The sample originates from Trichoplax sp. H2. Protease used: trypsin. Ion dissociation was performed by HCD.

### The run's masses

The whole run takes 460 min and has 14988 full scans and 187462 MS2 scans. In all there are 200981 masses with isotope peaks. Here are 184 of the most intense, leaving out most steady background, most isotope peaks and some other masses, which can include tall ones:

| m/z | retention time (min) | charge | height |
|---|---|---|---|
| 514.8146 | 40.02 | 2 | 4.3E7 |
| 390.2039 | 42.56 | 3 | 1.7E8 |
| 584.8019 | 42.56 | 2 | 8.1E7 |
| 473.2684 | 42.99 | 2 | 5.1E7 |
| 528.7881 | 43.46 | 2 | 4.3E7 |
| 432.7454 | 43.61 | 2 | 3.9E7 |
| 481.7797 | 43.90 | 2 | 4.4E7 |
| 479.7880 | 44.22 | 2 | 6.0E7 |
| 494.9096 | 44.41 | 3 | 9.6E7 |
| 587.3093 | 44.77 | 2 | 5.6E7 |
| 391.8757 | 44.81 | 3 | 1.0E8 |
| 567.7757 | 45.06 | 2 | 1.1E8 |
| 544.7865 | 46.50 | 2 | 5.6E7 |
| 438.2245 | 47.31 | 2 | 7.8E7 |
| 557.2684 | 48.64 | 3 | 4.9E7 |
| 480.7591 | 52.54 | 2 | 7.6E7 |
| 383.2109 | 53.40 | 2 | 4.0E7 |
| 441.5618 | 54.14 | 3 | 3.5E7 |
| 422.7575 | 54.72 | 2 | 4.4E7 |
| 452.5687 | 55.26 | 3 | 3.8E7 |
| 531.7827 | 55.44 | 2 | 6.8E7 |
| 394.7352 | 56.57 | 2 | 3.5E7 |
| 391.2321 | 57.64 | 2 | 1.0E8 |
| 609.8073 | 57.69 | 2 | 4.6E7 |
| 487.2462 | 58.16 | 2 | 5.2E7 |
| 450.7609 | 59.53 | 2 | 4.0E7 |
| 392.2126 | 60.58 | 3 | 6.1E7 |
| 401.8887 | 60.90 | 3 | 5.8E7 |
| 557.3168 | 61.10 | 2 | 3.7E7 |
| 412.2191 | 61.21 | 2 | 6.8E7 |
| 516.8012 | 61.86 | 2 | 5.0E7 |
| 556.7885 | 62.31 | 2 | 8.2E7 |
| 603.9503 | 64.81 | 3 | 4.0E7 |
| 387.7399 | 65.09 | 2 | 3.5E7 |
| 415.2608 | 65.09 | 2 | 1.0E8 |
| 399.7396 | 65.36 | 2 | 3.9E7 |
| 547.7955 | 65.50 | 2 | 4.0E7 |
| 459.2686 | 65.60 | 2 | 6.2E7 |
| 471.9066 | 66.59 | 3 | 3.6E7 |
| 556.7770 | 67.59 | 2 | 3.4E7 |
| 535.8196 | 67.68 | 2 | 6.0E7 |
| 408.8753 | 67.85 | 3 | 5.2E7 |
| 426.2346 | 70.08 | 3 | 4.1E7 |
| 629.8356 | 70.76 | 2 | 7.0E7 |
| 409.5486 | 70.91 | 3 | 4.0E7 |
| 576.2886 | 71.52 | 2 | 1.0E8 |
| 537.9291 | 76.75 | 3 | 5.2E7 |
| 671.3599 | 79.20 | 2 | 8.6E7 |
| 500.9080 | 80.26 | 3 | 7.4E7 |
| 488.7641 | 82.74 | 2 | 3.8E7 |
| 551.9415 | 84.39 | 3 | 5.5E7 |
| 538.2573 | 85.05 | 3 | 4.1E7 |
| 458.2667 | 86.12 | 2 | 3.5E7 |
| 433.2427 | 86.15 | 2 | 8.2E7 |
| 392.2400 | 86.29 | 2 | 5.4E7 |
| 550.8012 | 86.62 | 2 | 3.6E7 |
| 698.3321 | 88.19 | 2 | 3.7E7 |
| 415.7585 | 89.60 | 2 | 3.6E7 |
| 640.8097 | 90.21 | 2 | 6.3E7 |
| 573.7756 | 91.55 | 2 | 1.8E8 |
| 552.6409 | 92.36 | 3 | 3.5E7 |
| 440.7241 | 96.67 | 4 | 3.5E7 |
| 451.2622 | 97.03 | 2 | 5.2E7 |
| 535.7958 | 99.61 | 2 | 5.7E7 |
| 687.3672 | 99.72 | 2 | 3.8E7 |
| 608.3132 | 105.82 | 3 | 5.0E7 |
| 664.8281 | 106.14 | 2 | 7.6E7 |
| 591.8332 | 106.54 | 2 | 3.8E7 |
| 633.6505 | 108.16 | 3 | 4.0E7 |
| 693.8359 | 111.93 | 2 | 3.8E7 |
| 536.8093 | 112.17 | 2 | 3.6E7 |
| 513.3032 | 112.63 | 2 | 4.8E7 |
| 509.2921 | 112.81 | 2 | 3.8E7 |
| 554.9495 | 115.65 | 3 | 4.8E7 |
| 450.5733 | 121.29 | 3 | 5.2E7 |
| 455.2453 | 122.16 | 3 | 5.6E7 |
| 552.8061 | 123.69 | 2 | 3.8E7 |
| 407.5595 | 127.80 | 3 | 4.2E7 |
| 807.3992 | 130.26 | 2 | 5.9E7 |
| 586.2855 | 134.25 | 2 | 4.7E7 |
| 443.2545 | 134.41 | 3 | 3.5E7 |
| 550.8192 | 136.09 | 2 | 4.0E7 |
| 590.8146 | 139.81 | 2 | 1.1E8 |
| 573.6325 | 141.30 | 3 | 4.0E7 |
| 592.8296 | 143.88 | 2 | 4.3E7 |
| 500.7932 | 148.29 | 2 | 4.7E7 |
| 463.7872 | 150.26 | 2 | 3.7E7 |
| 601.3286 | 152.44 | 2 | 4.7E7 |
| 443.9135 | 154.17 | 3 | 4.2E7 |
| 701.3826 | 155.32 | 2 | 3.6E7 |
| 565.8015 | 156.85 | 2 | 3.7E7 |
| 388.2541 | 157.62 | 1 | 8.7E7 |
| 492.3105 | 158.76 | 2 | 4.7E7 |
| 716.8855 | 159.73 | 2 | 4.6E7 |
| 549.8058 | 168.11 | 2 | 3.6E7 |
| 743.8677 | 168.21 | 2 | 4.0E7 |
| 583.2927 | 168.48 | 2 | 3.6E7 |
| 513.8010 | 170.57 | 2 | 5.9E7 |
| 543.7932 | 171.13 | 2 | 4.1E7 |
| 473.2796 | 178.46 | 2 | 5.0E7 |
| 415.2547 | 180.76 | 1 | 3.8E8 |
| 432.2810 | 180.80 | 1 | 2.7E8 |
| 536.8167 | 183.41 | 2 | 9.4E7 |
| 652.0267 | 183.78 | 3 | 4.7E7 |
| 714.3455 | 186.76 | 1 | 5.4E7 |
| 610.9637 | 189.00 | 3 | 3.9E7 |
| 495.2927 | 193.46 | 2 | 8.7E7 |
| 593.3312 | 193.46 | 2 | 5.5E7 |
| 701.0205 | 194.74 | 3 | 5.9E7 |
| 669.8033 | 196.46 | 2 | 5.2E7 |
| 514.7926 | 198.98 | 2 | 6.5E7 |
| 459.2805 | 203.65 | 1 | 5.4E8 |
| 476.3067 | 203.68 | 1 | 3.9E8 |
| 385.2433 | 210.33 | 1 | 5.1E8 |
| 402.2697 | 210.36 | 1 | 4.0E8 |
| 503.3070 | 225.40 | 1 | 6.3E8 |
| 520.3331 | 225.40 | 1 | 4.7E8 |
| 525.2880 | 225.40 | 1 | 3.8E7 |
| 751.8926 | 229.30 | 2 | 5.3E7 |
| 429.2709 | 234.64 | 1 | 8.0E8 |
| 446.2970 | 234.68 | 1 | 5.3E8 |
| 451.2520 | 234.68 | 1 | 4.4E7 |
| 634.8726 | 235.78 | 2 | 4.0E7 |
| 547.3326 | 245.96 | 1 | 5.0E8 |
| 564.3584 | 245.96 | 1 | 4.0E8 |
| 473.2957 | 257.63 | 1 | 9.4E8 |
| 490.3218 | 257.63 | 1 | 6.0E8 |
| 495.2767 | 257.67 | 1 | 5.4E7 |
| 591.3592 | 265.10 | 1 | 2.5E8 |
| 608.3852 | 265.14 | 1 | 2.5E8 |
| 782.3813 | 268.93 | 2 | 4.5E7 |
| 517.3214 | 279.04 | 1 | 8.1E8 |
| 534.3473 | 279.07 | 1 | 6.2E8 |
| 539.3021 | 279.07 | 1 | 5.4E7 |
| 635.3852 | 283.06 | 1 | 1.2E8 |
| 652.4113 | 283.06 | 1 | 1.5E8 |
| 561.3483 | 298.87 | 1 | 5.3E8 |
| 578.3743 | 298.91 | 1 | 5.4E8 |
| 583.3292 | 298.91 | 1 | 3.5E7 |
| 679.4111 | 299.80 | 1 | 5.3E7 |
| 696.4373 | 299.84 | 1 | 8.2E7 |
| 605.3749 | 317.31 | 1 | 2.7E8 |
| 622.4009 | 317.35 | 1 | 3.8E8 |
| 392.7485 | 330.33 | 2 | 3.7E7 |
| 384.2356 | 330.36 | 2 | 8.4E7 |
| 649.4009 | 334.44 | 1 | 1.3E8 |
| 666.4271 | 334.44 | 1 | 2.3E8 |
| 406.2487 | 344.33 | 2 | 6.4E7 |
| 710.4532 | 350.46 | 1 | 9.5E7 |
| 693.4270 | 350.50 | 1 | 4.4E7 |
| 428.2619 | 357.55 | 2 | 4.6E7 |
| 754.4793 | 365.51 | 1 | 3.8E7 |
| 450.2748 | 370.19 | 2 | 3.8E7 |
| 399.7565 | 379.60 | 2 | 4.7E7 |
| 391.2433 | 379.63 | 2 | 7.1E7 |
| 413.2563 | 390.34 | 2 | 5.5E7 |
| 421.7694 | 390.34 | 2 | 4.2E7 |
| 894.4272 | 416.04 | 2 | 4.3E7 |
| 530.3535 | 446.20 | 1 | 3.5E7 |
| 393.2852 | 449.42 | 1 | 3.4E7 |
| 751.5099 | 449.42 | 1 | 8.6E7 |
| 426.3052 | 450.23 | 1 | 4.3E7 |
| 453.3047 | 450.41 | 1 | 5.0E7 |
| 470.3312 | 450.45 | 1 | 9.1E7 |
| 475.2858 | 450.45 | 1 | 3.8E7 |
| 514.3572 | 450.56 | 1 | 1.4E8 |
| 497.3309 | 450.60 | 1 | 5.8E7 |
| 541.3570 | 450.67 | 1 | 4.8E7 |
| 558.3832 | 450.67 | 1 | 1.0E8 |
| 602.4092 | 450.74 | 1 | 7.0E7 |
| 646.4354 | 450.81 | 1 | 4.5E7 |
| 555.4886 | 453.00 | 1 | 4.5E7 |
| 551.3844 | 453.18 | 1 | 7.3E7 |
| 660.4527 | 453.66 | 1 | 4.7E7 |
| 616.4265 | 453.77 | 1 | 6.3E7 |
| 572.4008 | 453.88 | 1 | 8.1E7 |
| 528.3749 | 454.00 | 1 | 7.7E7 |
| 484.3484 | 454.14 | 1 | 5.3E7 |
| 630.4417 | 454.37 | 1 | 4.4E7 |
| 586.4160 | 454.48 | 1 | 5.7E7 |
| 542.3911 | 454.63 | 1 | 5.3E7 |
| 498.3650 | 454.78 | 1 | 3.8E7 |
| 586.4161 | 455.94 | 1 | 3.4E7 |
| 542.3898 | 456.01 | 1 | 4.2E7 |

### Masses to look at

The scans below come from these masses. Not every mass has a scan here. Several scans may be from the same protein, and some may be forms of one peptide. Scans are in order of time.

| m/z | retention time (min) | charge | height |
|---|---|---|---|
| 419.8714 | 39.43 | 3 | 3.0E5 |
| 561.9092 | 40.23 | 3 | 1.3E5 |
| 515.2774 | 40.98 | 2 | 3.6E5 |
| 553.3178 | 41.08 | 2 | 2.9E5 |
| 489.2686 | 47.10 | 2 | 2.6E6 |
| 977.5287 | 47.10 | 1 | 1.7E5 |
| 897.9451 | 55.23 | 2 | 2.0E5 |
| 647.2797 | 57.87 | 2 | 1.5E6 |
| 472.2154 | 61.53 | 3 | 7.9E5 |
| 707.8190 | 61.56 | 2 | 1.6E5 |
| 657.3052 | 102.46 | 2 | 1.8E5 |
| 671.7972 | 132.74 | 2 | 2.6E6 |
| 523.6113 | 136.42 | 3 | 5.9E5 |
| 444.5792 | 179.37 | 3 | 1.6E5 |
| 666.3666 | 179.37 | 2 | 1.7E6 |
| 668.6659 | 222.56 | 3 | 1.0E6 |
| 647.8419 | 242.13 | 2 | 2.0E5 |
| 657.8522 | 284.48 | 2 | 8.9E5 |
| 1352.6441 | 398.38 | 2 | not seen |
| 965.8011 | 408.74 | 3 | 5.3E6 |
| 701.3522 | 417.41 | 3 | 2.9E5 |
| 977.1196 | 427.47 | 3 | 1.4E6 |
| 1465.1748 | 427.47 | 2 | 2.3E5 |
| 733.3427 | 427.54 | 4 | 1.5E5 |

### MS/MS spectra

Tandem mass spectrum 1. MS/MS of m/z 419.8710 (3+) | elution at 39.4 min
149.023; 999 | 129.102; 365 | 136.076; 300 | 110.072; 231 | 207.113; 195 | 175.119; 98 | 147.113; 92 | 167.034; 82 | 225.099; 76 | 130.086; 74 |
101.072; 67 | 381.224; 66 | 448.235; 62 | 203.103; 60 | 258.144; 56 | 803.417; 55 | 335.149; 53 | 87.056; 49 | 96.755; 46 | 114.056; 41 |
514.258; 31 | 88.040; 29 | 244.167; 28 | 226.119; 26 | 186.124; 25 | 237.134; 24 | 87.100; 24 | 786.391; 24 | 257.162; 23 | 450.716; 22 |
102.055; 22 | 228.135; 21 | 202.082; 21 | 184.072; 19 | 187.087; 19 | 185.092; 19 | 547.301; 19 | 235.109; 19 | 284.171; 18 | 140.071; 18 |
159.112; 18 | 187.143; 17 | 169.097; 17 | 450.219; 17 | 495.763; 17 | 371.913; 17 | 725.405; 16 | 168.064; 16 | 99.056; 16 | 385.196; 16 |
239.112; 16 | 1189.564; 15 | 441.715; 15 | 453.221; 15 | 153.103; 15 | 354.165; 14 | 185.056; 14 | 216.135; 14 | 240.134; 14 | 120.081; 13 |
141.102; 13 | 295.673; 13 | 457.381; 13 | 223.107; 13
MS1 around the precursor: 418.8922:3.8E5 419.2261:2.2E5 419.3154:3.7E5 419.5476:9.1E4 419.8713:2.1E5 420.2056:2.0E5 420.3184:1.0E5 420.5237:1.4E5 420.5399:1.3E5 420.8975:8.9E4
Marked peaks: 175.12 y1, 335.15 y2, 448.24 y3, 547.30 y4, 803.42 y6, 514.26 y8^2, 786.39 y6-NH3, 203.10 a2, 101.07 Imm-Q, 102.06 Imm-E, 110.07 Imm-H
Ranking:
  TESHQQVIC(cam)R 99%
Source protein: RNA cytidine acetyltransferase (TRIADDRAFT_20052, B3RLU6, Trichoplax adhaerens)

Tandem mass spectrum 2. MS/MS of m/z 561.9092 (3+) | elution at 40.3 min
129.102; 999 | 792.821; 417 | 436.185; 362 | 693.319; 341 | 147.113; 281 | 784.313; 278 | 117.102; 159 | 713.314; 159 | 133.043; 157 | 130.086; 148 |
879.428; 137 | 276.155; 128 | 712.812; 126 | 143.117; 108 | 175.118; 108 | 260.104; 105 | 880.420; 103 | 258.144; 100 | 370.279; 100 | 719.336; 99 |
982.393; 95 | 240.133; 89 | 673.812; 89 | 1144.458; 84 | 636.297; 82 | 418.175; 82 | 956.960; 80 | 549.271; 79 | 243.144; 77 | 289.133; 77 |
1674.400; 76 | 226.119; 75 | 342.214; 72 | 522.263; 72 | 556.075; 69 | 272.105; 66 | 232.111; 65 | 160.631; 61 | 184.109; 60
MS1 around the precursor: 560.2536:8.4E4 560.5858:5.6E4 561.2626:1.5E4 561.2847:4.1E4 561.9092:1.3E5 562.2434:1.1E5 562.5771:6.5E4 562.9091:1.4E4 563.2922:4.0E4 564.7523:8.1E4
Marked peaks: 147.11 y1, 276.16 y2, 436.19 y3, 549.27 y4, 636.30 y5, 693.32 y6, 982.39 y8, 712.81 y12^2, 792.82 y13^2, 260.10 b2, 129.10 y1-H2O, 130.09 y1-NH3, 258.14 y2-H2O, 418.18 y3-H2O, 784.31 y13-NH3^2, 232.11 a2, 289.13 C(cam)K internal, 133.04 Imm-C(cam), 713.31 y12^2 iso1
Ranking:
  VC(cam)KEGQC(cam)EGSIC(cam)EK 99%
Source protein: ADAM10 endopeptidase (TRIADDRAFT_19172, B3RL71, Trichoplax adhaerens)

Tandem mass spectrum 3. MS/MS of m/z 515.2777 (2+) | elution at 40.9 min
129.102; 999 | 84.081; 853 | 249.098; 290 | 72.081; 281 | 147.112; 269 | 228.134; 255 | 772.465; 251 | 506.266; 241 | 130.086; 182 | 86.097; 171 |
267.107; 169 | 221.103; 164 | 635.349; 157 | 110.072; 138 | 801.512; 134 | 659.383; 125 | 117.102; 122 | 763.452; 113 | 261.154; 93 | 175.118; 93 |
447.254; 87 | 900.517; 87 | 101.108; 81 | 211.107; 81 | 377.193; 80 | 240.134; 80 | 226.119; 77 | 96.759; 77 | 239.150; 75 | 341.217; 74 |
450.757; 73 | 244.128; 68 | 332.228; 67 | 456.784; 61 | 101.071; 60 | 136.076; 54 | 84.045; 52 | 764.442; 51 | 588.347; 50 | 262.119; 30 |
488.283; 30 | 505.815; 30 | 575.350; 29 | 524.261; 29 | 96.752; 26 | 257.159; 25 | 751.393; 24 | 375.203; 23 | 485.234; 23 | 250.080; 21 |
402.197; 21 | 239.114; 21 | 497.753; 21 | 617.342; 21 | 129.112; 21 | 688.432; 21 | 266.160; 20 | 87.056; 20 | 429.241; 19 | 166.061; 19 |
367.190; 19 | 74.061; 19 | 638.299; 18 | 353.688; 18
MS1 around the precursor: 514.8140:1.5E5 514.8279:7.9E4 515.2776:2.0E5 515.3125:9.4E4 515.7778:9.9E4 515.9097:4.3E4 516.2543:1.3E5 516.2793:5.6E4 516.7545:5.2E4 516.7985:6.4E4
Marked peaks: 147.11 y1, 261.15 y2, 488.28 y4, 635.35 y5, 763.45 y6, 900.52 y7, 450.76 y7^2, 267.11 b2, 129.10 y1-H2O, 130.09 y1-NH3, 244.13 y2-NH3, 249.10 b2-H2O, 377.19 b3-H2O, 524.26 b4-H2O, 638.30 b5-H2O, 751.39 b6-H2O, 239.11 a2, 506.27 precursor-H2O^2, 375.20 FNL internal, 84.05 Imm-E-H2O, 84.08 Imm-K-NH3, 86.10 Imm-L/I, 87.06 Imm-N, 101.11 Imm-K, 110.07 Imm-H
Ranking:
  EHKFNLNK 99%
Source protein: IMS import disulfide relay-system CHCH-CHCH-like Cx9C domain-containing protein (TRIADDRAFT_63656, B3RP73, Trichoplax adhaerens)

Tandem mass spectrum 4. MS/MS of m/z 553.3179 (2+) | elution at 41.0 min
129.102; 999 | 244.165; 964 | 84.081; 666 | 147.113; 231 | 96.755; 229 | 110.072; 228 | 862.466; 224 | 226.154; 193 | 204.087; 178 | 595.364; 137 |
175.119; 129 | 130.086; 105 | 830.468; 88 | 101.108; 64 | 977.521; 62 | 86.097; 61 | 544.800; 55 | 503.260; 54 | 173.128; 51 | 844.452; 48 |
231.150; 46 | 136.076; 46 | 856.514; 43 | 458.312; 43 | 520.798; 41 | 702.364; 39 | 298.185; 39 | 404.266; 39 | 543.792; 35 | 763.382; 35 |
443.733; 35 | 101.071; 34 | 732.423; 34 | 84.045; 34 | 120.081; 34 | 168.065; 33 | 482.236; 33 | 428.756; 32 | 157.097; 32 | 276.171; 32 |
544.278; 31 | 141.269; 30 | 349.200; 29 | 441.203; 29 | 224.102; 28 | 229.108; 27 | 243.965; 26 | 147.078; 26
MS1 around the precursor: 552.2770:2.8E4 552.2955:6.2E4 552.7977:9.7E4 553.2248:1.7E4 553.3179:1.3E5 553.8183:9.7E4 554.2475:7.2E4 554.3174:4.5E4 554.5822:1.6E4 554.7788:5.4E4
Marked peaks: 147.11 y1, 244.17 y2, 702.36 y6, 830.47 y7, 977.52 y8, 276.17 b2, 404.27 b3, 862.47 b7, 129.10 y1-H2O, 130.09 y1-NH3, 226.15 y2-H2O, 844.45 b7-H2O, 101.11 a1, 544.80 precursor-NH3^2, 84.05 Imm-E-H2O, 84.08 Imm-K-NH3, 120.08 Imm-F
Ranking:
  KFKEETVPK 99%
Source protein: glutathione transferase (TRIADDRAFT_63522, B3RM22, Trichoplax adhaerens)

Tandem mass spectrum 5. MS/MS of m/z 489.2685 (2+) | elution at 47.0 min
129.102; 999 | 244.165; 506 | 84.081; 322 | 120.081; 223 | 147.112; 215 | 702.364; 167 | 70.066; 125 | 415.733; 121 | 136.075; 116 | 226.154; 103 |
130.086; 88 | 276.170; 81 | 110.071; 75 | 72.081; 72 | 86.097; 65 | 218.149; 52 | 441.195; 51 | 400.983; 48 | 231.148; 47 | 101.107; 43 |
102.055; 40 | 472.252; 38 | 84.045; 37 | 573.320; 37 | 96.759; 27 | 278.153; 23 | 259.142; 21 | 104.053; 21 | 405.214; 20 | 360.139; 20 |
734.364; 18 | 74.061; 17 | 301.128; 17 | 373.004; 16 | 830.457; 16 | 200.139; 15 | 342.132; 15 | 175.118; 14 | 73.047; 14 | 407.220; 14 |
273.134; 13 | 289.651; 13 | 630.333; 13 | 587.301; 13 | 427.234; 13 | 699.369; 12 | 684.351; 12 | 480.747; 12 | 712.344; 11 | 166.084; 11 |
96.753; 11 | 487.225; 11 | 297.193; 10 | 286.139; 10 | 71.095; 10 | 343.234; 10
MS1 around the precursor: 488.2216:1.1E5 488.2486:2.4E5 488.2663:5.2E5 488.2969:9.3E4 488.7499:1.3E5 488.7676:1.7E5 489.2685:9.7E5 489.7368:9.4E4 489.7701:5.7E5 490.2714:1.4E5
Against scan 4, the neutral mass is about 128.10 Da lighter. Recurring here: that scan's y1, y2, y6 and y7. Moved by the same mass: that scan's b3 to 276.17 (b2 here), b7 to 734.36 (b6 here).
Marked peaks: 147.11 y1, 244.17 y2, 343.23 y3, 573.32 y5, 702.36 y6, 830.46 y7, 415.73 y7^2, 276.17 b2, 405.21 b3, 734.36 b6, 129.10 y1-H2O, 130.09 y1-NH3, 226.15 y2-H2O, 684.35 y6-H2O, 407.22 y7-NH3^2, 259.14 b2-NH3, 360.14 EET internal, 70.07 Imm-P, 72.08 Imm-V, 74.06 Imm-T, 84.05 Imm-E-H2O, 84.08 Imm-K-NH3, 101.11 Imm-K, 102.06 Imm-E, 120.08 Imm-F
Ranking:
  FKEETVPK 99%
Source protein: glutathione transferase (TRIADDRAFT_63522, B3RM22, Trichoplax adhaerens)

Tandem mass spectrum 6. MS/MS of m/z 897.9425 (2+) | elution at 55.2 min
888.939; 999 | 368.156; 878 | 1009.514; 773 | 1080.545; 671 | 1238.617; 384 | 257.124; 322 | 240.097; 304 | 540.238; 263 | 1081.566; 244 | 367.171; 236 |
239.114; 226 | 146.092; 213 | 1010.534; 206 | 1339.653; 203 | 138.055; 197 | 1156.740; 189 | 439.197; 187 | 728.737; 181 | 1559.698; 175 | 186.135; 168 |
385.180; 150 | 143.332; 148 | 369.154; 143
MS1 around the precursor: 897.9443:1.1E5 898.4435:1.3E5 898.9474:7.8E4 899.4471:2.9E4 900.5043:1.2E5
Marked peaks: 1009.51 y10, 1080.55 y11, 1238.62 y13, 1339.65 y14, 257.12 b2, 385.18 b3, 239.11 b2-H2O, 240.10 b2-NH3, 367.17 b3-H2O, 368.16 b3-NH3, 439.20 b4-NH3, 540.24 b5-NH3, 888.94 precursor-H2O^2
Ranking:
  QQQATSAASSASSTQTIK 90%
Source protein: RNA cytidine acetyltransferase (TRIADDRAFT_20052, B3RLU6, Trichoplax adhaerens)

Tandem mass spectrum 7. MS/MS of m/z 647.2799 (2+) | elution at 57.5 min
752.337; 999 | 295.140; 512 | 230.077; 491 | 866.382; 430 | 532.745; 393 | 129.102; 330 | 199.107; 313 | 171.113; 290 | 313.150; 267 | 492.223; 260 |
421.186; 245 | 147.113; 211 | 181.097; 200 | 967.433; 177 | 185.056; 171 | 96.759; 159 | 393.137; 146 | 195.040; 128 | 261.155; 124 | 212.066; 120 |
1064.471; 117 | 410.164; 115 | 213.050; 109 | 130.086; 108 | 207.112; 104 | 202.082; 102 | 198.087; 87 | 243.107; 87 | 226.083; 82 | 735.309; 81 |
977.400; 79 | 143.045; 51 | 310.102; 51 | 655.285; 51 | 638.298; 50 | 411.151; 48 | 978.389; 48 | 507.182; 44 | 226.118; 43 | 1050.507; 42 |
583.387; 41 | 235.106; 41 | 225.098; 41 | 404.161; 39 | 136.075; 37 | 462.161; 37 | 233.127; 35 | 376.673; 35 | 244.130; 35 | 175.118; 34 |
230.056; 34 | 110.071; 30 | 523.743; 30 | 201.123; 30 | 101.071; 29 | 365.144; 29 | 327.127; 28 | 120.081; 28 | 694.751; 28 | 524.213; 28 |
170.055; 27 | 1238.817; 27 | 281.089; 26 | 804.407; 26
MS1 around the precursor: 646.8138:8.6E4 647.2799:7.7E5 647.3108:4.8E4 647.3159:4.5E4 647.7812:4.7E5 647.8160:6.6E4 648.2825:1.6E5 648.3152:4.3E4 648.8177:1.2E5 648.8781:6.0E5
Marked peaks: 147.11 y1, 261.16 y2, 421.19 y3, 492.22 y4, 655.29 y5, 752.34 y6, 376.67 y6^2, 866.38 y7, 967.43 y8, 532.75 y9^2, 230.08 b2, 327.13 b3, 129.10 y1-H2O, 130.09 y1-NH3, 244.13 y2-NH3, 404.16 y3-NH3, 735.31 y6-NH3, 523.74 y9-H2O^2, 212.07 b2-H2O, 213.05 b2-NH3, 310.10 b3-NH3, 410.16 b4-H2O, 411.15 b4-NH3, 524.21 b5-H2O, 202.08 a2, 171.11 PT-CO internal, 181.10 PT-H2O internal, 199.11 PT internal, 207.11 YA-CO internal, 235.11 YA internal, 295.14 NPT-H2O internal, 313.15 NPT internal, 136.08 Imm-Y
Ranking:
  DNPTNPYAC(cam)NK 99%
Source protein: IMS import disulfide relay-system CHCH-CHCH-like Cx9C domain-containing protein (TRIADDRAFT_63656, B3RP73, Trichoplax adhaerens)

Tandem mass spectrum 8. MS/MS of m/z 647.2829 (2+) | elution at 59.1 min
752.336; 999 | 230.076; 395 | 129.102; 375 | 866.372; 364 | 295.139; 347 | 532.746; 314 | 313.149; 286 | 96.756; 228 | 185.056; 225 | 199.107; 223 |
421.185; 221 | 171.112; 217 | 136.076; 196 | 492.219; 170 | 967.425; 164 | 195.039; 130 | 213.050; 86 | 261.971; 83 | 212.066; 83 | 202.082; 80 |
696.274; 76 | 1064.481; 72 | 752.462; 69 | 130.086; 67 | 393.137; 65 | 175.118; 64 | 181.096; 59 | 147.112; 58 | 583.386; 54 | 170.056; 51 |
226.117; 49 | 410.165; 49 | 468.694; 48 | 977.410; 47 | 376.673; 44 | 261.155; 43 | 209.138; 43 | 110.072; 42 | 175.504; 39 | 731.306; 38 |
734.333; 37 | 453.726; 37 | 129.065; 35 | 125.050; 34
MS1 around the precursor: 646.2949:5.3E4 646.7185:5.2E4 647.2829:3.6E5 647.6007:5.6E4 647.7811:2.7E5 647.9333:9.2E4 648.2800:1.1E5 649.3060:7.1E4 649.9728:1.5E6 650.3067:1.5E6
Same precursor as scan 7, but 2 min later. Recurring here: that scan's y2, y3, y4, y6, y6^2, y7, y8 and y9^2.
Marked peaks: 147.11 y1, 261.16 y2, 421.19 y3, 492.22 y4, 752.34 y6, 376.67 y6^2, 866.37 y7, 967.43 y8, 1064.48 y9, 532.75 y9^2, 230.08 b2, 129.10 y1-H2O, 130.09 y1-NH3, 212.07 b2-H2O, 213.05 b2-NH3, 410.17 b4-H2O, 202.08 a2, 171.11 PT-CO internal, 181.10 PT-H2O internal, 199.11 PT internal, 295.14 NPT-H2O internal, 313.15 NPT internal, 136.08 Imm-Y
Ranking:
  DNPTNPYAC(cam)NK 99%
Source protein: IMS import disulfide relay-system CHCH-CHCH-like Cx9C domain-containing protein (TRIADDRAFT_63656, B3RP73, Trichoplax adhaerens)

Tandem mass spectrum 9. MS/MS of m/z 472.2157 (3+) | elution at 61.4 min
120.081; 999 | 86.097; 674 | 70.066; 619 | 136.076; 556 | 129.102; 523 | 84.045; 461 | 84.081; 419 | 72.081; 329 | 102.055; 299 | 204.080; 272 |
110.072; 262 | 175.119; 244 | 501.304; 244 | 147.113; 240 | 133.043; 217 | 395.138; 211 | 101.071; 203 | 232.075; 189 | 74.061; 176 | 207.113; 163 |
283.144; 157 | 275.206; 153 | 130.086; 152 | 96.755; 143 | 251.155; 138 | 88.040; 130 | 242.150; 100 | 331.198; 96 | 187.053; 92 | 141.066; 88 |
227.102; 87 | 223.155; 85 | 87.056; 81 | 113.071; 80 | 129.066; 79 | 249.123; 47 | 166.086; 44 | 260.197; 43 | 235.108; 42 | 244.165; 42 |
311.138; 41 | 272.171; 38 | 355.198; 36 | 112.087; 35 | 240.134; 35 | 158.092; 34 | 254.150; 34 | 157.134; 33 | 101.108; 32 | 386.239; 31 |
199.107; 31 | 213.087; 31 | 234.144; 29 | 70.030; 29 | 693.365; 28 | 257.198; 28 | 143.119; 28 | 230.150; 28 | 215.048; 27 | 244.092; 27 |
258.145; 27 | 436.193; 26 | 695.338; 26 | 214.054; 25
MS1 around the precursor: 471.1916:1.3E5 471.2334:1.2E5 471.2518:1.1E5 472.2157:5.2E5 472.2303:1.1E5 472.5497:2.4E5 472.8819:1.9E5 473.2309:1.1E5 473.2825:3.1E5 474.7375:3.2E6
Marked peaks: 147.11 y1, 74.06 y1^2, 275.21 y2, 501.30 y4, 251.16 y4^2, 232.08 b2, 395.14 b3, 129.10 y1-H2O, 130.09 y1-NH3, 257.20 y2-H2O, 386.24 y3-H2O, 242.15 y4-H2O^2, 133.04 a1, 204.08 a2, 199.11 PE-CO internal, 207.11 AY-CO internal, 213.09 DP internal, 227.10 PE internal, 230.15 EK-CO internal, 235.11 AY internal, 240.13 EK-H2O internal, 244.09 QD internal, 258.15 EK internal, 283.14 YF-CO internal, 311.14 YF internal, 355.20 PEK internal, 70.07 Imm-P, 84.05 Imm-E-H2O, 84.08 Imm-K-NH3, 88.04 Imm-D, 101.07 Imm-Q, 101.11 Imm-K, 102.06 Imm-E, 120.08 Imm-F, 136.08 Imm-Y
Ranking:
  C(cam)AYFEQDPEKK 99%
Source protein: glutathione transferase (TRIADDRAFT_63522, B3RM22, Trichoplax adhaerens)

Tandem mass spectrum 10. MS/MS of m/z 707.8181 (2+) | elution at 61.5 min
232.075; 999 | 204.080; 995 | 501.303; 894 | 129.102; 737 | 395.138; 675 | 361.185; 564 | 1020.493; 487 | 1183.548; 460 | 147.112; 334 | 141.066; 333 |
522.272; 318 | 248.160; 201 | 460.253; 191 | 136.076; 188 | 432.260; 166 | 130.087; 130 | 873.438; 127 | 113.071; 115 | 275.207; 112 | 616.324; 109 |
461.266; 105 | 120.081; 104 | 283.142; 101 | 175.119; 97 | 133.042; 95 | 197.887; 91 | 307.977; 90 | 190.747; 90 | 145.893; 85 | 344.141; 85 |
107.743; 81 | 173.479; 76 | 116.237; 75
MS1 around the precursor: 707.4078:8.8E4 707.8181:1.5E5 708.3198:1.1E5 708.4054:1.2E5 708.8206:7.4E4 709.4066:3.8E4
Same neutral mass as scan 9, in a different charge state and at about the same time. The peaks in common include scan 9's b2, b3, y1, y2 and y4.
Marked peaks: 147.11 y1, 275.21 y2, 501.30 y4, 616.32 y5, 873.44 y7, 1020.49 y8, 1183.55 y9, 232.08 b2, 395.14 b3, 129.10 y1-H2O, 130.09 y1-NH3, 133.04 a1, 204.08 a2, 120.08 Imm-F, 136.08 Imm-Y
Ranking:
  C(cam)AYFEQDPEKK 99%
Source protein: glutathione transferase (TRIADDRAFT_63522, B3RM22, Trichoplax adhaerens)

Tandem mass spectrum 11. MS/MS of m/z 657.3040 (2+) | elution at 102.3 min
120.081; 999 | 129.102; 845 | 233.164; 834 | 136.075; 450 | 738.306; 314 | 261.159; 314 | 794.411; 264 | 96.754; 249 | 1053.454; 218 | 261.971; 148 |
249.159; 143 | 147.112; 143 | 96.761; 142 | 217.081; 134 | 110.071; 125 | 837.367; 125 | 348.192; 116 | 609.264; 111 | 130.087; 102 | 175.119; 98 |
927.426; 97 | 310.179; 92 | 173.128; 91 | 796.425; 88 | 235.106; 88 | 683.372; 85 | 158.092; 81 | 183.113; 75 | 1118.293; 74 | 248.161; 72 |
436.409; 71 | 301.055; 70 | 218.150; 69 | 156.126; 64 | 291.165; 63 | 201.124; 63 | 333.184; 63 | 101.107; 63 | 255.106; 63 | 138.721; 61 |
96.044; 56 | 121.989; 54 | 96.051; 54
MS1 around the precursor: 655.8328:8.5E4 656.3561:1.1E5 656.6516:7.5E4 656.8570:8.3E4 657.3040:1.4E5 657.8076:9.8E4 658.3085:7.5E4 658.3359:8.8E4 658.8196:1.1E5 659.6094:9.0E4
Marked peaks: 147.11 y1, 291.17 y3, 609.26 y6, 738.31 y7, 837.37 y8, 1053.45 y10, 261.16 b2, 348.19 b3, 129.10 y1-H2O, 130.09 y1-NH3, 233.16 a2, 217.08 SE internal, 235.11 FS internal, 101.11 Imm-K, 120.08 Imm-F
Ranking:
  LFSEVEGTC(cam)SGK 99%
Source protein: DNA-directed RNA polymerase II subunit RPB7 (TRIADDRAFT_50378, B3S0W7, Trichoplax adhaerens)

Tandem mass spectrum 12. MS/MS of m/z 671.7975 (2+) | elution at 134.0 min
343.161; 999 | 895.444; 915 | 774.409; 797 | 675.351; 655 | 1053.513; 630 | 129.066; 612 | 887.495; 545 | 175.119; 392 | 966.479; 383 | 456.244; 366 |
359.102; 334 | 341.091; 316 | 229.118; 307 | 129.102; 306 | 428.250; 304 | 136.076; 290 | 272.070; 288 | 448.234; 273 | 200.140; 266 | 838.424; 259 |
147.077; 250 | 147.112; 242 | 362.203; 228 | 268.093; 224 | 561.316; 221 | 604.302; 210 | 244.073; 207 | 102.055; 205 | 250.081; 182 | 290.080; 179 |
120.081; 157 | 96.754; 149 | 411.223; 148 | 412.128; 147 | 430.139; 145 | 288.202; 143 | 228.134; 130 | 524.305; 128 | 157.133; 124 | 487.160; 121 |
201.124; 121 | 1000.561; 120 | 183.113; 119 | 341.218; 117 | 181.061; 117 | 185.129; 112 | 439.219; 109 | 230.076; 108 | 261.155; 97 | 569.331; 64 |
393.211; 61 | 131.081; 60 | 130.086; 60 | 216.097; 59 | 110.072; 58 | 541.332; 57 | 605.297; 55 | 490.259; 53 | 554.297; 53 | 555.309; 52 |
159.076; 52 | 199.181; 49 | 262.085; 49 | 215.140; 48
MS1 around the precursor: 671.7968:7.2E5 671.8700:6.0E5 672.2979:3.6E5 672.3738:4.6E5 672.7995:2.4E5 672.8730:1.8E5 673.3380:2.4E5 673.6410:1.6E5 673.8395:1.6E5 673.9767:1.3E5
Marked peaks: 175.12 y1, 288.20 y2, 448.23 y3, 561.32 y4, 838.42 y6, 895.44 y7, 966.48 y8, 1053.51 y9, 290.08 b2, 272.07 b2-H2O, 359.10 b3-H2O, 430.14 b4-H2O, 487.16 b5-H2O, 102.06 a1, 262.09 a2, 216.10 SAG internal, 136.08 Imm-Y
Ranking:
  EC(cam)SAGYNLC(cam)LR 99%
Source protein: IMS import disulfide relay-system CHCH-CHCH-like Cx9C domain-containing protein (TRIADDRAFT_63656, B3RP73, Trichoplax adhaerens)
Probably mixed in: LDNLLVANQTNK, charge 2, m/z 671.87; its peaks: 147.11 y1, 229.12 b2, 261.16 y2, 343.16 b3, 362.20 y3, 456.24 b4, 490.26 y4, 569.33 b5, 604.30 y5, 774.41 y7, 887.50 y8

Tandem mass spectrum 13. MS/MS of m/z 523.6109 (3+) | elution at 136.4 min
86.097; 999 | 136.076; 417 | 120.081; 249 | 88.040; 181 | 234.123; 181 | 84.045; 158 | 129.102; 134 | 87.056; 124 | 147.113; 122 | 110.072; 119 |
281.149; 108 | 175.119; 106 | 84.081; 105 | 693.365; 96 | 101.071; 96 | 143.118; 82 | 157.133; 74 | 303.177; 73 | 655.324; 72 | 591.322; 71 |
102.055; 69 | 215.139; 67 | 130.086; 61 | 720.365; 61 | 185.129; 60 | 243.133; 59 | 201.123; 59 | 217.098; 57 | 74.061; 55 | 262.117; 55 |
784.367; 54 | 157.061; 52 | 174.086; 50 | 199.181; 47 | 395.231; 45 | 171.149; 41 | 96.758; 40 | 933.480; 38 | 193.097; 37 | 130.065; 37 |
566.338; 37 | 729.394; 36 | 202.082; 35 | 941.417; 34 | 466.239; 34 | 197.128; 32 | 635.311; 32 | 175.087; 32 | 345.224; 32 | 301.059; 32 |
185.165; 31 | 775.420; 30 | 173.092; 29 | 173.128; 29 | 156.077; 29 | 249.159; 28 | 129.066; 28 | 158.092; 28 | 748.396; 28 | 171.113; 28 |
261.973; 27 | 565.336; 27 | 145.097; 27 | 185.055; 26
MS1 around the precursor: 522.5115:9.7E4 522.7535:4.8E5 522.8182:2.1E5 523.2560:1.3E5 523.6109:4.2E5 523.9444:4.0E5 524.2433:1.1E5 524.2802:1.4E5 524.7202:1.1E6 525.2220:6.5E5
Marked peaks: 175.12 y1, 303.18 y3, 466.24 y4, 693.37 y7, 185.13 b2, 635.31 b6, 748.40 b7, 933.48 b9, 158.09 y1-NH3, 157.13 a2, 74.06 Imm-T, 84.05 Imm-Q-NH3, 86.10 Imm-L/I, 88.04 Imm-D, 101.07 Imm-Q, 110.07 Imm-H, 136.08 Imm-Y
Ranking:
  IATHPDLQGLGYGAR 99%
Source protein: RNA cytidine acetyltransferase (TRIADDRAFT_20052, B3RLU6, Trichoplax adhaerens)

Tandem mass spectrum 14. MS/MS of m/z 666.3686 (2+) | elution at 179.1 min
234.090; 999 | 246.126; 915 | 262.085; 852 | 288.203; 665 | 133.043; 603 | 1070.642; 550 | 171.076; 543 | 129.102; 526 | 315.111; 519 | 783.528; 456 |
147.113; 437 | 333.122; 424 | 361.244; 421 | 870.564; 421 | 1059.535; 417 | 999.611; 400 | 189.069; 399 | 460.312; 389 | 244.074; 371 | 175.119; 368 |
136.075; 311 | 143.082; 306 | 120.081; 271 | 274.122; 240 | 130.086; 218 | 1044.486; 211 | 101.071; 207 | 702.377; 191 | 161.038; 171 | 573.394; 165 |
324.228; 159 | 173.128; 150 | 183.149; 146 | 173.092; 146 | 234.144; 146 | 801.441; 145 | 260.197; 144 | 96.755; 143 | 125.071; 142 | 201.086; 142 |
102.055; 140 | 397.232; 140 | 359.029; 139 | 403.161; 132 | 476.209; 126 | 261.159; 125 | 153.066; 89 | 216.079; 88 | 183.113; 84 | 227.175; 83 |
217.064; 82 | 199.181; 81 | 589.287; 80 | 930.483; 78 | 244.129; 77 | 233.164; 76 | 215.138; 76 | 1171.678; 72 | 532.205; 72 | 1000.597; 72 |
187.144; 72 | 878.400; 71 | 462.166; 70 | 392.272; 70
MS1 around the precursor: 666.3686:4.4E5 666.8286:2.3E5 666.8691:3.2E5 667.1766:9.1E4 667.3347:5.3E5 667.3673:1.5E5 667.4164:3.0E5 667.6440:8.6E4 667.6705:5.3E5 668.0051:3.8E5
Marked peaks: 147.11 y1, 260.20 y2, 361.24 y3, 460.31 y4, 573.39 y5, 783.53 y7, 392.27 y7^2, 870.56 y8, 999.61 y9, 1070.64 y10, 1171.68 y11, 262.09 b2, 333.12 b3, 462.17 b4, 129.10 y1-H2O, 130.09 y1-NH3, 244.07 b2-H2O, 315.11 b3-H2O, 133.04 a1, 234.09 a2, 173.09 TA internal, 187.14 TI-CO internal, 199.18 II-CO internal, 201.09 AE internal, 215.14 TI internal, 227.18 II internal, 324.23 PII internal, 102.06 Imm-E
Ranking:
  C(cam)TAESPIIVTIK 99%
Source protein: IMS import disulfide relay-system CHCH-CHCH-like Cx9C domain-containing protein (TRIADDRAFT_63656, B3RP73, Trichoplax adhaerens)

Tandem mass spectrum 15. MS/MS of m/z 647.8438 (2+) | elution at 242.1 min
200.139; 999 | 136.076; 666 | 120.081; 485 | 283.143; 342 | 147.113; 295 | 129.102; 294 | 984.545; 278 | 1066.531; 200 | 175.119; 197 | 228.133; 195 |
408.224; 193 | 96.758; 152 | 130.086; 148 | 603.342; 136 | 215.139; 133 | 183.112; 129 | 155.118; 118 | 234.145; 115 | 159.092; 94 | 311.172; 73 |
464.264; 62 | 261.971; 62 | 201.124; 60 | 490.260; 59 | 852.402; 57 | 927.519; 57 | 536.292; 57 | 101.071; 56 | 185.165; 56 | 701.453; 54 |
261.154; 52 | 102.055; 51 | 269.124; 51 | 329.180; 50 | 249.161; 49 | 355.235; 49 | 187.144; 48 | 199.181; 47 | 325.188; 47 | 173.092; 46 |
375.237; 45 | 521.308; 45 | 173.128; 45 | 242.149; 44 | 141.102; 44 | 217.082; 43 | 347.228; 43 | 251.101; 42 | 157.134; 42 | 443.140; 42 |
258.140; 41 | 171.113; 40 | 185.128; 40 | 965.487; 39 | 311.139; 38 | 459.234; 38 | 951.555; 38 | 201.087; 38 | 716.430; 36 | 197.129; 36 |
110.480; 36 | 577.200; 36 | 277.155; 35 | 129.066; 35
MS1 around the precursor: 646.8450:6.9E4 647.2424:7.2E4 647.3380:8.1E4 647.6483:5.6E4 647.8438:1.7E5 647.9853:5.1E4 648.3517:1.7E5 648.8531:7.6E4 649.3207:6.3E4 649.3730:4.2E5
Marked peaks: 175.12 y1, 375.24 y3, 490.26 y4, 603.34 y5, 716.43 y6, 927.52 y8, 464.26 y8^2, 984.55 y9, 311.14 b2, 283.14 a2, 269.12 GPN internal, 325.19 PNL internal, 120.08 Imm-F, 136.08 Imm-Y
Ranking:
  YFGPNLLDTVR 99%
Source protein: DNA-directed RNA polymerase II subunit RPB7 (TRIADDRAFT_50378, B3S0W7, Trichoplax adhaerens)

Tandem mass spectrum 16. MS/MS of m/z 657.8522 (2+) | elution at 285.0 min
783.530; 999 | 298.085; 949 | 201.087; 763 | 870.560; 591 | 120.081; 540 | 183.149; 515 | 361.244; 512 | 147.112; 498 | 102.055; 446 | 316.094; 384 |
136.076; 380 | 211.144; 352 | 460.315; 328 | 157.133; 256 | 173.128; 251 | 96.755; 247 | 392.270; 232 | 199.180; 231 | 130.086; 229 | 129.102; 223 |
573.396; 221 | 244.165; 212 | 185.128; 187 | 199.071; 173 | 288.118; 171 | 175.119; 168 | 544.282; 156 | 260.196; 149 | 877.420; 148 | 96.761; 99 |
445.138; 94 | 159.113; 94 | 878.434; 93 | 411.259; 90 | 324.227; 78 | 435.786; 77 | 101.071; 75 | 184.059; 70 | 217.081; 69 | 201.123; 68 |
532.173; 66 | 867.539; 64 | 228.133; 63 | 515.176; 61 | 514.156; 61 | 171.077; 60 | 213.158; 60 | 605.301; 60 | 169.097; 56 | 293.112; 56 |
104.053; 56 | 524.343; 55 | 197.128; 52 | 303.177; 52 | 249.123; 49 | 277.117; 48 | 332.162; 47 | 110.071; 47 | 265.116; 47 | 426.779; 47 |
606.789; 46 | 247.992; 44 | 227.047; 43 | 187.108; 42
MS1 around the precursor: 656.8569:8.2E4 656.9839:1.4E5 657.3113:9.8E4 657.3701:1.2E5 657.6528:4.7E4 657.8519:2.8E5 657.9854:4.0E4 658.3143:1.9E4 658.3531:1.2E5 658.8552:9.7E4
Against scan 14, the neutral mass is about 17.03 Da lighter. Shared peaks include scan 14's y1, y2, y3, y4, y5, y7, y7^2 and y8. Shifted by that mass: that scan's b3 to 316.09, b4 to 445.14.
Marked peaks: 147.11 y1, 260.20 y2, 361.24 y3, 460.32 y4, 573.40 y5, 783.53 y7, 392.27 y7^2, 870.56 y8, 435.79 y8^2, 316.09 b3, 445.14 b4, 532.17 b5, 129.10 y1-H2O, 130.09 y1-NH3, 426.78 y8-H2O^2, 227.05 b2-H2O, 298.09 b3-H2O, 514.16 b5-H2O, 173.13 VT-CO internal, 183.15 PI-CO internal, 199.07 ES-H2O internal, 201.09 AE internal, 201.12 VT internal, 211.14 PI internal, 213.16 IV internal, 217.08 ES internal, 288.12 AES internal, 324.23 PII internal, 411.26 SPII internal, 524.34 PIIVT internal, 102.06 Imm-E
Ranking:
  C(pyrocam)TAESPIIVTIK 75%
  none of these 25%
Source protein: IMS import disulfide relay-system CHCH-CHCH-like Cx9C domain-containing protein (TRIADDRAFT_63656, B3RP73, Trichoplax adhaerens), if the peptide is right

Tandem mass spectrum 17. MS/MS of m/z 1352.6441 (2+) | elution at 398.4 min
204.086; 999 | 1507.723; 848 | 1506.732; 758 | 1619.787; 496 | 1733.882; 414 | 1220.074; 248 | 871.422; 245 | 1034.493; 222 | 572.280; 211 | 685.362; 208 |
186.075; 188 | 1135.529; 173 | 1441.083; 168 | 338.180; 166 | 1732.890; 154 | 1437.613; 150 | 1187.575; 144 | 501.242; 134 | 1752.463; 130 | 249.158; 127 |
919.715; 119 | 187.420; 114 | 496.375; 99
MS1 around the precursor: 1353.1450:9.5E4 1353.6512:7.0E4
Marked peaks: 338.18 y2, 501.24 y3, 572.28 y4, 685.36 y5, 871.42 y7, 1034.49 y8, 1135.53 y9, 1506.73 y13, 1619.79 y14, 1732.89 y15, 249.16 a2, 1507.72 y13 iso1
Ranking:
  LYESSGGDYLLGNSLTYADLAYYR 90%
Source protein: glutathione transferase (TRIADDRAFT_63522, B3RM22, Trichoplax adhaerens)

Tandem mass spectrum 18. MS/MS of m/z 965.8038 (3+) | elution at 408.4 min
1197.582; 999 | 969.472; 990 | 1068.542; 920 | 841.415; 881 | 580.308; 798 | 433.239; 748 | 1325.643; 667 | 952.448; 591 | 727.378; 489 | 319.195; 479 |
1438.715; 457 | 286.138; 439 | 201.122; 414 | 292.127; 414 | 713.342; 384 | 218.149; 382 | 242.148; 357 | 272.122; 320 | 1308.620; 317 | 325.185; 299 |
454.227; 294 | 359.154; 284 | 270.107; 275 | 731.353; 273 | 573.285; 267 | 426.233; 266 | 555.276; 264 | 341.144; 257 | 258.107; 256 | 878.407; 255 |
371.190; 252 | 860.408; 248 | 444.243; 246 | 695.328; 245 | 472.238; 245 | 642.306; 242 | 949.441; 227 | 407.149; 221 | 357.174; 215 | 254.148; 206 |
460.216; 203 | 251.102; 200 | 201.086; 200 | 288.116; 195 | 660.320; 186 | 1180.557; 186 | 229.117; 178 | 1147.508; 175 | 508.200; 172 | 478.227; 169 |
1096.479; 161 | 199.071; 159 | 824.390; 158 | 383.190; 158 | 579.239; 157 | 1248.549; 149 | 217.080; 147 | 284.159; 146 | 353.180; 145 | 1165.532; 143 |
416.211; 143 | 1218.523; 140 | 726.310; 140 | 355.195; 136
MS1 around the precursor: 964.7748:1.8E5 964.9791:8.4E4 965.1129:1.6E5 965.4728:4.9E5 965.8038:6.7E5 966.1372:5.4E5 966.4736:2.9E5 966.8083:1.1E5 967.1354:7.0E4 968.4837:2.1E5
Marked peaks: nothing assigned
Ranking: unknown

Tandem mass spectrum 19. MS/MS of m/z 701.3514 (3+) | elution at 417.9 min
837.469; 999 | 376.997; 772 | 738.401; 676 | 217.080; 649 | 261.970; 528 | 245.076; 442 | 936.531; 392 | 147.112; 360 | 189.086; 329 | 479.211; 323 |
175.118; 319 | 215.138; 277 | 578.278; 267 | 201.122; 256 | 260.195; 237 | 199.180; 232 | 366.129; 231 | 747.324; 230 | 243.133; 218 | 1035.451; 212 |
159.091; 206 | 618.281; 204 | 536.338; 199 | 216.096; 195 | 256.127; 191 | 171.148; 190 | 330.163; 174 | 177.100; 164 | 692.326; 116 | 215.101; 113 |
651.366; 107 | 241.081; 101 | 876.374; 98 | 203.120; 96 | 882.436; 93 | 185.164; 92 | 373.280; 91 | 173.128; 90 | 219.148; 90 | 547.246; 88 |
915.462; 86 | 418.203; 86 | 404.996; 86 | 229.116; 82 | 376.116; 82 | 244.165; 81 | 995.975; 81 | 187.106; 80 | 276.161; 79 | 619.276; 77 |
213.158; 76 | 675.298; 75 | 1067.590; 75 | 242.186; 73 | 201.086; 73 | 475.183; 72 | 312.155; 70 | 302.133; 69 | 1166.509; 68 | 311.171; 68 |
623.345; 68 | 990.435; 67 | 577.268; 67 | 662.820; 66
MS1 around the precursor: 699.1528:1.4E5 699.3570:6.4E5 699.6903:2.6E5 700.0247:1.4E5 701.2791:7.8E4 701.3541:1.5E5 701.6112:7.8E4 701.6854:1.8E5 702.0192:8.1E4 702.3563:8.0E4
Marked peaks: 147.11 y1, 260.20 y2, 373.28 y3, 536.34 y4, 651.37 y5, 738.40 y6, 837.47 y7, 936.53 y8, 1067.59 y9, 217.08 b2, 330.16 b3, 692.33 b6, 1035.45 b9, 1166.51 b10, 242.19 y2-H2O, 312.16 b3-H2O, 675.30 b6-NH3, 189.09 a2, 302.13 VSD internal, 366.13 SDY internal, 376.12 DEM internal, 475.18 VDEM internal, 479.21 SDYL internal
Ranking:
  SELSQFVDEMVVSDYLIK 99%
Source protein: Vacuolar protein sorting-associated protein 52 homolog (TRIADDRAFT_53433, B3RP78, Trichoplax adhaerens)

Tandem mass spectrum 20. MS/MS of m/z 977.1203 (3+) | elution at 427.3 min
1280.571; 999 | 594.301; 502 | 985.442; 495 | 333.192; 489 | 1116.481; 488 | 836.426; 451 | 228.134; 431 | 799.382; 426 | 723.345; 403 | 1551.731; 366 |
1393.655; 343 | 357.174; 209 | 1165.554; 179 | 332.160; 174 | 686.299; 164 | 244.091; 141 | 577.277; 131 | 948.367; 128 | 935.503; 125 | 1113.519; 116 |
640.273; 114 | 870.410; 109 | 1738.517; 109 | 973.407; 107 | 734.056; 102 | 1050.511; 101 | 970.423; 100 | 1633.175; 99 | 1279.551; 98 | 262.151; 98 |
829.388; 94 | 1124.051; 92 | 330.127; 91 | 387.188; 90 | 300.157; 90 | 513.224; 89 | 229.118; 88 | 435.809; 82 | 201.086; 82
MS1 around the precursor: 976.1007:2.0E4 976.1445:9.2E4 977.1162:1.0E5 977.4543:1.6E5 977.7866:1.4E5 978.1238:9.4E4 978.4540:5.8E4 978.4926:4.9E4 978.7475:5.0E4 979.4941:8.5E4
Marked peaks: 333.19 y2, 594.30 y4, 723.35 y5, 836.43 y6, 935.50 y7, 1050.51 y8, 1165.55 y9, 1280.57 y10, 1393.66 y11, 1551.73 y13, 228.13 b2, 357.17 b3, 686.30 b6, 799.38 b7, 870.41 b8, 985.44 b9, 1116.48 b10, 1279.55 b11, 577.28 y4-NH3, 1113.52 y19-H2O^2, 201.09 EA internal, 229.12 ID internal, 244.09 EN internal, 300.16 LAD internal, 330.13 EEA internal, 387.19 SAID internal
Ranking:
  NLEEEALADMYVSAIDDDVLENFWK 99%
Source protein: glutathione transferase (TRIADDRAFT_63522, B3RM22, Trichoplax adhaerens)

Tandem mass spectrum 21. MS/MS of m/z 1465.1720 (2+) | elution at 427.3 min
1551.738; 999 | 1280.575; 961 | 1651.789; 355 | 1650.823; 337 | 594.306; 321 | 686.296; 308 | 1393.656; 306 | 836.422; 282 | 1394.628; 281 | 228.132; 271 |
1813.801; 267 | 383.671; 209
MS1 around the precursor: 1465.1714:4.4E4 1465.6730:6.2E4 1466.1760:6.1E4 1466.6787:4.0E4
Same neutral mass as scan 20, at another charge and at about the same time. The peaks in common include scan 20's b2, b6, y4, y6, y10, y11 and y13.
Marked peaks: 594.31 y4, 836.42 y6, 1280.58 y10, 1393.66 y11, 1551.74 y13, 1650.82 y14, 228.13 b2, 686.30 b6
Ranking:
  NLEEEALADMYVSAIDDDVLENFWK 90%
Source protein: glutathione transferase (TRIADDRAFT_63522, B3RM22, Trichoplax adhaerens)

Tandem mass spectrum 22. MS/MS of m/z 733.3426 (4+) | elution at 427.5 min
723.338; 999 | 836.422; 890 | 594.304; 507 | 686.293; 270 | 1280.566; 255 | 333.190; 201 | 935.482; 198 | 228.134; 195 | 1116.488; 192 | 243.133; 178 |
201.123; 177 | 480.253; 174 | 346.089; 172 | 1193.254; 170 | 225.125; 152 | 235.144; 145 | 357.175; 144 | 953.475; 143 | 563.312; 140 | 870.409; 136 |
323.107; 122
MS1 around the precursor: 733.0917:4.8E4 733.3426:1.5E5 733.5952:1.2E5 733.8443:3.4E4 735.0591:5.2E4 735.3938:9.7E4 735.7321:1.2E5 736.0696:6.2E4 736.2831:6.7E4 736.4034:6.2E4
Marked peaks: 333.19 y2, 480.25 y3, 594.30 y4, 723.34 y5, 836.42 y6, 935.48 y7, 1280.57 y10, 228.13 b2, 357.18 b3, 686.29 b6, 870.41 b8, 1116.49 b10, 243.13 LE internal
Ranking:
  NLEEEALADMYVSAIDDDVLENFWK picked at isotope +1 99%
Source protein: glutathione transferase (TRIADDRAFT_63522, B3RM22, Trichoplax adhaerens)

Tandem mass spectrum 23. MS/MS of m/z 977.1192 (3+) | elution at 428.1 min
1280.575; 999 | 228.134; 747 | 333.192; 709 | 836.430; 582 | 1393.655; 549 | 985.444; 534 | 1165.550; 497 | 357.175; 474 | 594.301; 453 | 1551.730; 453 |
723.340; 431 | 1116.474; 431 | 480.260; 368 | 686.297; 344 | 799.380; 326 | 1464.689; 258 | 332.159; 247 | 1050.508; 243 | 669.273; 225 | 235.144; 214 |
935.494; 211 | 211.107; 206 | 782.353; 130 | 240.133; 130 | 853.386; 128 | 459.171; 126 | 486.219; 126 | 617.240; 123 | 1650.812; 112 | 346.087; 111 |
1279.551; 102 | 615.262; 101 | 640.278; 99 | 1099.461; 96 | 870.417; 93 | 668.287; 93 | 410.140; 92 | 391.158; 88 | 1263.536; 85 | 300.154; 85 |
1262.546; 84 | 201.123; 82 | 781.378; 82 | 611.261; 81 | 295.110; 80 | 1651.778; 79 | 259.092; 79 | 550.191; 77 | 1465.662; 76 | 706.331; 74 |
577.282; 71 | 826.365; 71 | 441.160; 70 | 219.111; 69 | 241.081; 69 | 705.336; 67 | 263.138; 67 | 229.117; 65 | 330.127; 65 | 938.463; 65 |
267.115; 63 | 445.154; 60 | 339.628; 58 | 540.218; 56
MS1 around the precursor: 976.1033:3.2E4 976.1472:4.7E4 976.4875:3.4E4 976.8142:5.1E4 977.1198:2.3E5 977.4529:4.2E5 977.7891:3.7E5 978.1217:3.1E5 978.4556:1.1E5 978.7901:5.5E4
The same precursor as scan 20. Shared peaks include that scan's y5, y6, y7, y8, y9, y10, y11 and y13.
Marked peaks: 333.19 y2, 480.26 y3, 594.30 y4, 723.34 y5, 836.43 y6, 935.49 y7, 1050.51 y8, 1165.55 y9, 1280.58 y10, 1393.66 y11, 1464.69 y12, 1551.73 y13, 1650.81 y14, 228.13 b2, 357.18 b3, 486.22 b4, 615.26 b5, 686.30 b6, 799.38 b7, 870.42 b8, 985.44 b9, 1116.47 b10, 1279.55 b11, 1465.66 b13, 577.28 y4-NH3, 705.34 y5-H2O, 1263.54 y10-NH3, 211.11 b2-NH3, 668.29 b6-H2O, 669.27 b6-NH3, 781.38 b7-H2O, 782.35 b7-NH3, 853.39 b8-NH3, 1099.46 b10-NH3, 201.12 ID-CO internal, 229.12 ID internal, 235.14 YV-CO internal, 241.08 EE-H2O internal, 259.09 EE internal, 263.14 YV internal, 267.12 MY-CO internal, 295.11 MY internal, 300.15 LAD internal, 330.13 EEA internal, 346.09 DDD internal, 391.16 ENF internal, 410.14 DMY internal, 445.15 DDDV internal, 459.17 EEEA internal
Ranking:
  NLEEEALADMYVSAIDDDVLENFWK 99%
Source protein: glutathione transferase (TRIADDRAFT_63522, B3RM22, Trichoplax adhaerens)

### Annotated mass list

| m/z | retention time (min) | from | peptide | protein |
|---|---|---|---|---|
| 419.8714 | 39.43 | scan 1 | TESHQQVIC(cam)R | RNA cytidine acetyltransferase (B3RLU6) |
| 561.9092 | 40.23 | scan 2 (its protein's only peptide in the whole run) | VC(cam)KEGQC(cam)EGSIC(cam)EK | ADAM10 endopeptidase (B3RL71) (rests on one peptide) |
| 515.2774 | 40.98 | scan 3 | EHKFNLNK | IMS import disulfide relay-system CHCH-CHCH-like Cx9C domain-containing protein (B3RP73) |
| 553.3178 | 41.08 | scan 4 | KFKEETVPK | glutathione transferase (B3RM22) |
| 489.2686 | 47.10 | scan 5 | FKEETVPK | glutathione transferase (B3RM22) |
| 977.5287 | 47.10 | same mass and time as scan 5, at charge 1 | FKEETVPK | glutathione transferase (B3RM22) |
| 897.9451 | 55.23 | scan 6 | QQQATSAASSASSTQTIK | RNA cytidine acetyltransferase (B3RLU6) |
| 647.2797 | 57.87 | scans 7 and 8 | DNPTNPYAC(cam)NK | IMS import disulfide relay-system CHCH-CHCH-like Cx9C domain-containing protein (B3RP73) |
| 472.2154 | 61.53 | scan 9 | C(cam)AYFEQDPEKK | glutathione transferase (B3RM22) |
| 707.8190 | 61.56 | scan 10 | C(cam)AYFEQDPEKK | glutathione transferase (B3RM22) |
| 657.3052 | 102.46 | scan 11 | LFSEVEGTC(cam)SGK | DNA-directed RNA polymerase II subunit RPB7 (B3S0W7) |
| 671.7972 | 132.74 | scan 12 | EC(cam)SAGYNLC(cam)LR | IMS import disulfide relay-system CHCH-CHCH-like Cx9C domain-containing protein (B3RP73) |
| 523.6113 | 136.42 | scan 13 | IATHPDLQGLGYGAR | RNA cytidine acetyltransferase (B3RLU6) |
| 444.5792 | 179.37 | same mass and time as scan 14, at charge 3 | C(cam)TAESPIIVTIK | IMS import disulfide relay-system CHCH-CHCH-like Cx9C domain-containing protein (B3RP73) |
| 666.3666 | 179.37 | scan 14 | C(cam)TAESPIIVTIK | IMS import disulfide relay-system CHCH-CHCH-like Cx9C domain-containing protein (B3RP73) |
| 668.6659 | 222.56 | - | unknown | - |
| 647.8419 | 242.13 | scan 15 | YFGPNLLDTVR | DNA-directed RNA polymerase II subunit RPB7 (B3S0W7) |
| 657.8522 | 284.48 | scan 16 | C(pyrocam)TAESPIIVTIK (uncertain) | IMS import disulfide relay-system CHCH-CHCH-like Cx9C domain-containing protein (B3RP73), if the peptide is right |
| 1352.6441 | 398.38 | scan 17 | LYESSGGDYLLGNSLTYADLAYYR | glutathione transferase (B3RM22) |
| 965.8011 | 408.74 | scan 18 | unknown | - |
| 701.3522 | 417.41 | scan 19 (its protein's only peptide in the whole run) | SELSQFVDEMVVSDYLIK | Vacuolar protein sorting-associated protein 52 homolog (B3RP78) (rests on one peptide) |
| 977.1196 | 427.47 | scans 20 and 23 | NLEEEALADMYVSAIDDDVLENFWK | glutathione transferase (B3RM22) |
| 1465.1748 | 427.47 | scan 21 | NLEEEALADMYVSAIDDDVLENFWK | glutathione transferase (B3RM22) |
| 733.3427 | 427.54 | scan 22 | NLEEEALADMYVSAIDDDVLENFWK picked at isotope +1 | glutathione transferase (B3RM22) |

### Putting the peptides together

- Scans 1, 6 and 13: 3 peptides of RNA cytidine acetyltransferase (TRIADDRAFT_20052, B3RLU6, Trichoplax adhaerens). These scans cover residues 173-182, 443-460 and 641-655 of its 1017 residues.
- Scans 3, 7, 8, 12 and 14: 4 peptides of IMS import disulfide relay-system CHCH-CHCH-like Cx9C domain-containing protein (TRIADDRAFT_63656, B3RP73, Trichoplax adhaerens). These scans cover residues 45-64 and 66-87 of its 108 residues. Scan 16 may belong here too.
- Scans 4, 5, 9, 10, 17, 20, 21, 22 and 23: 5 peptides of glutathione transferase (TRIADDRAFT_63522, B3RM22, Trichoplax adhaerens). These scans cover residues 80-115, 121-129 and 137-160 of its 202 residues.
- Scans 11 and 15: 2 peptides of DNA-directed RNA polymerase II subunit RPB7 (TRIADDRAFT_50378, B3S0W7, Trichoplax adhaerens). These scans cover residues 17-27 and 30-41 of its 172 residues.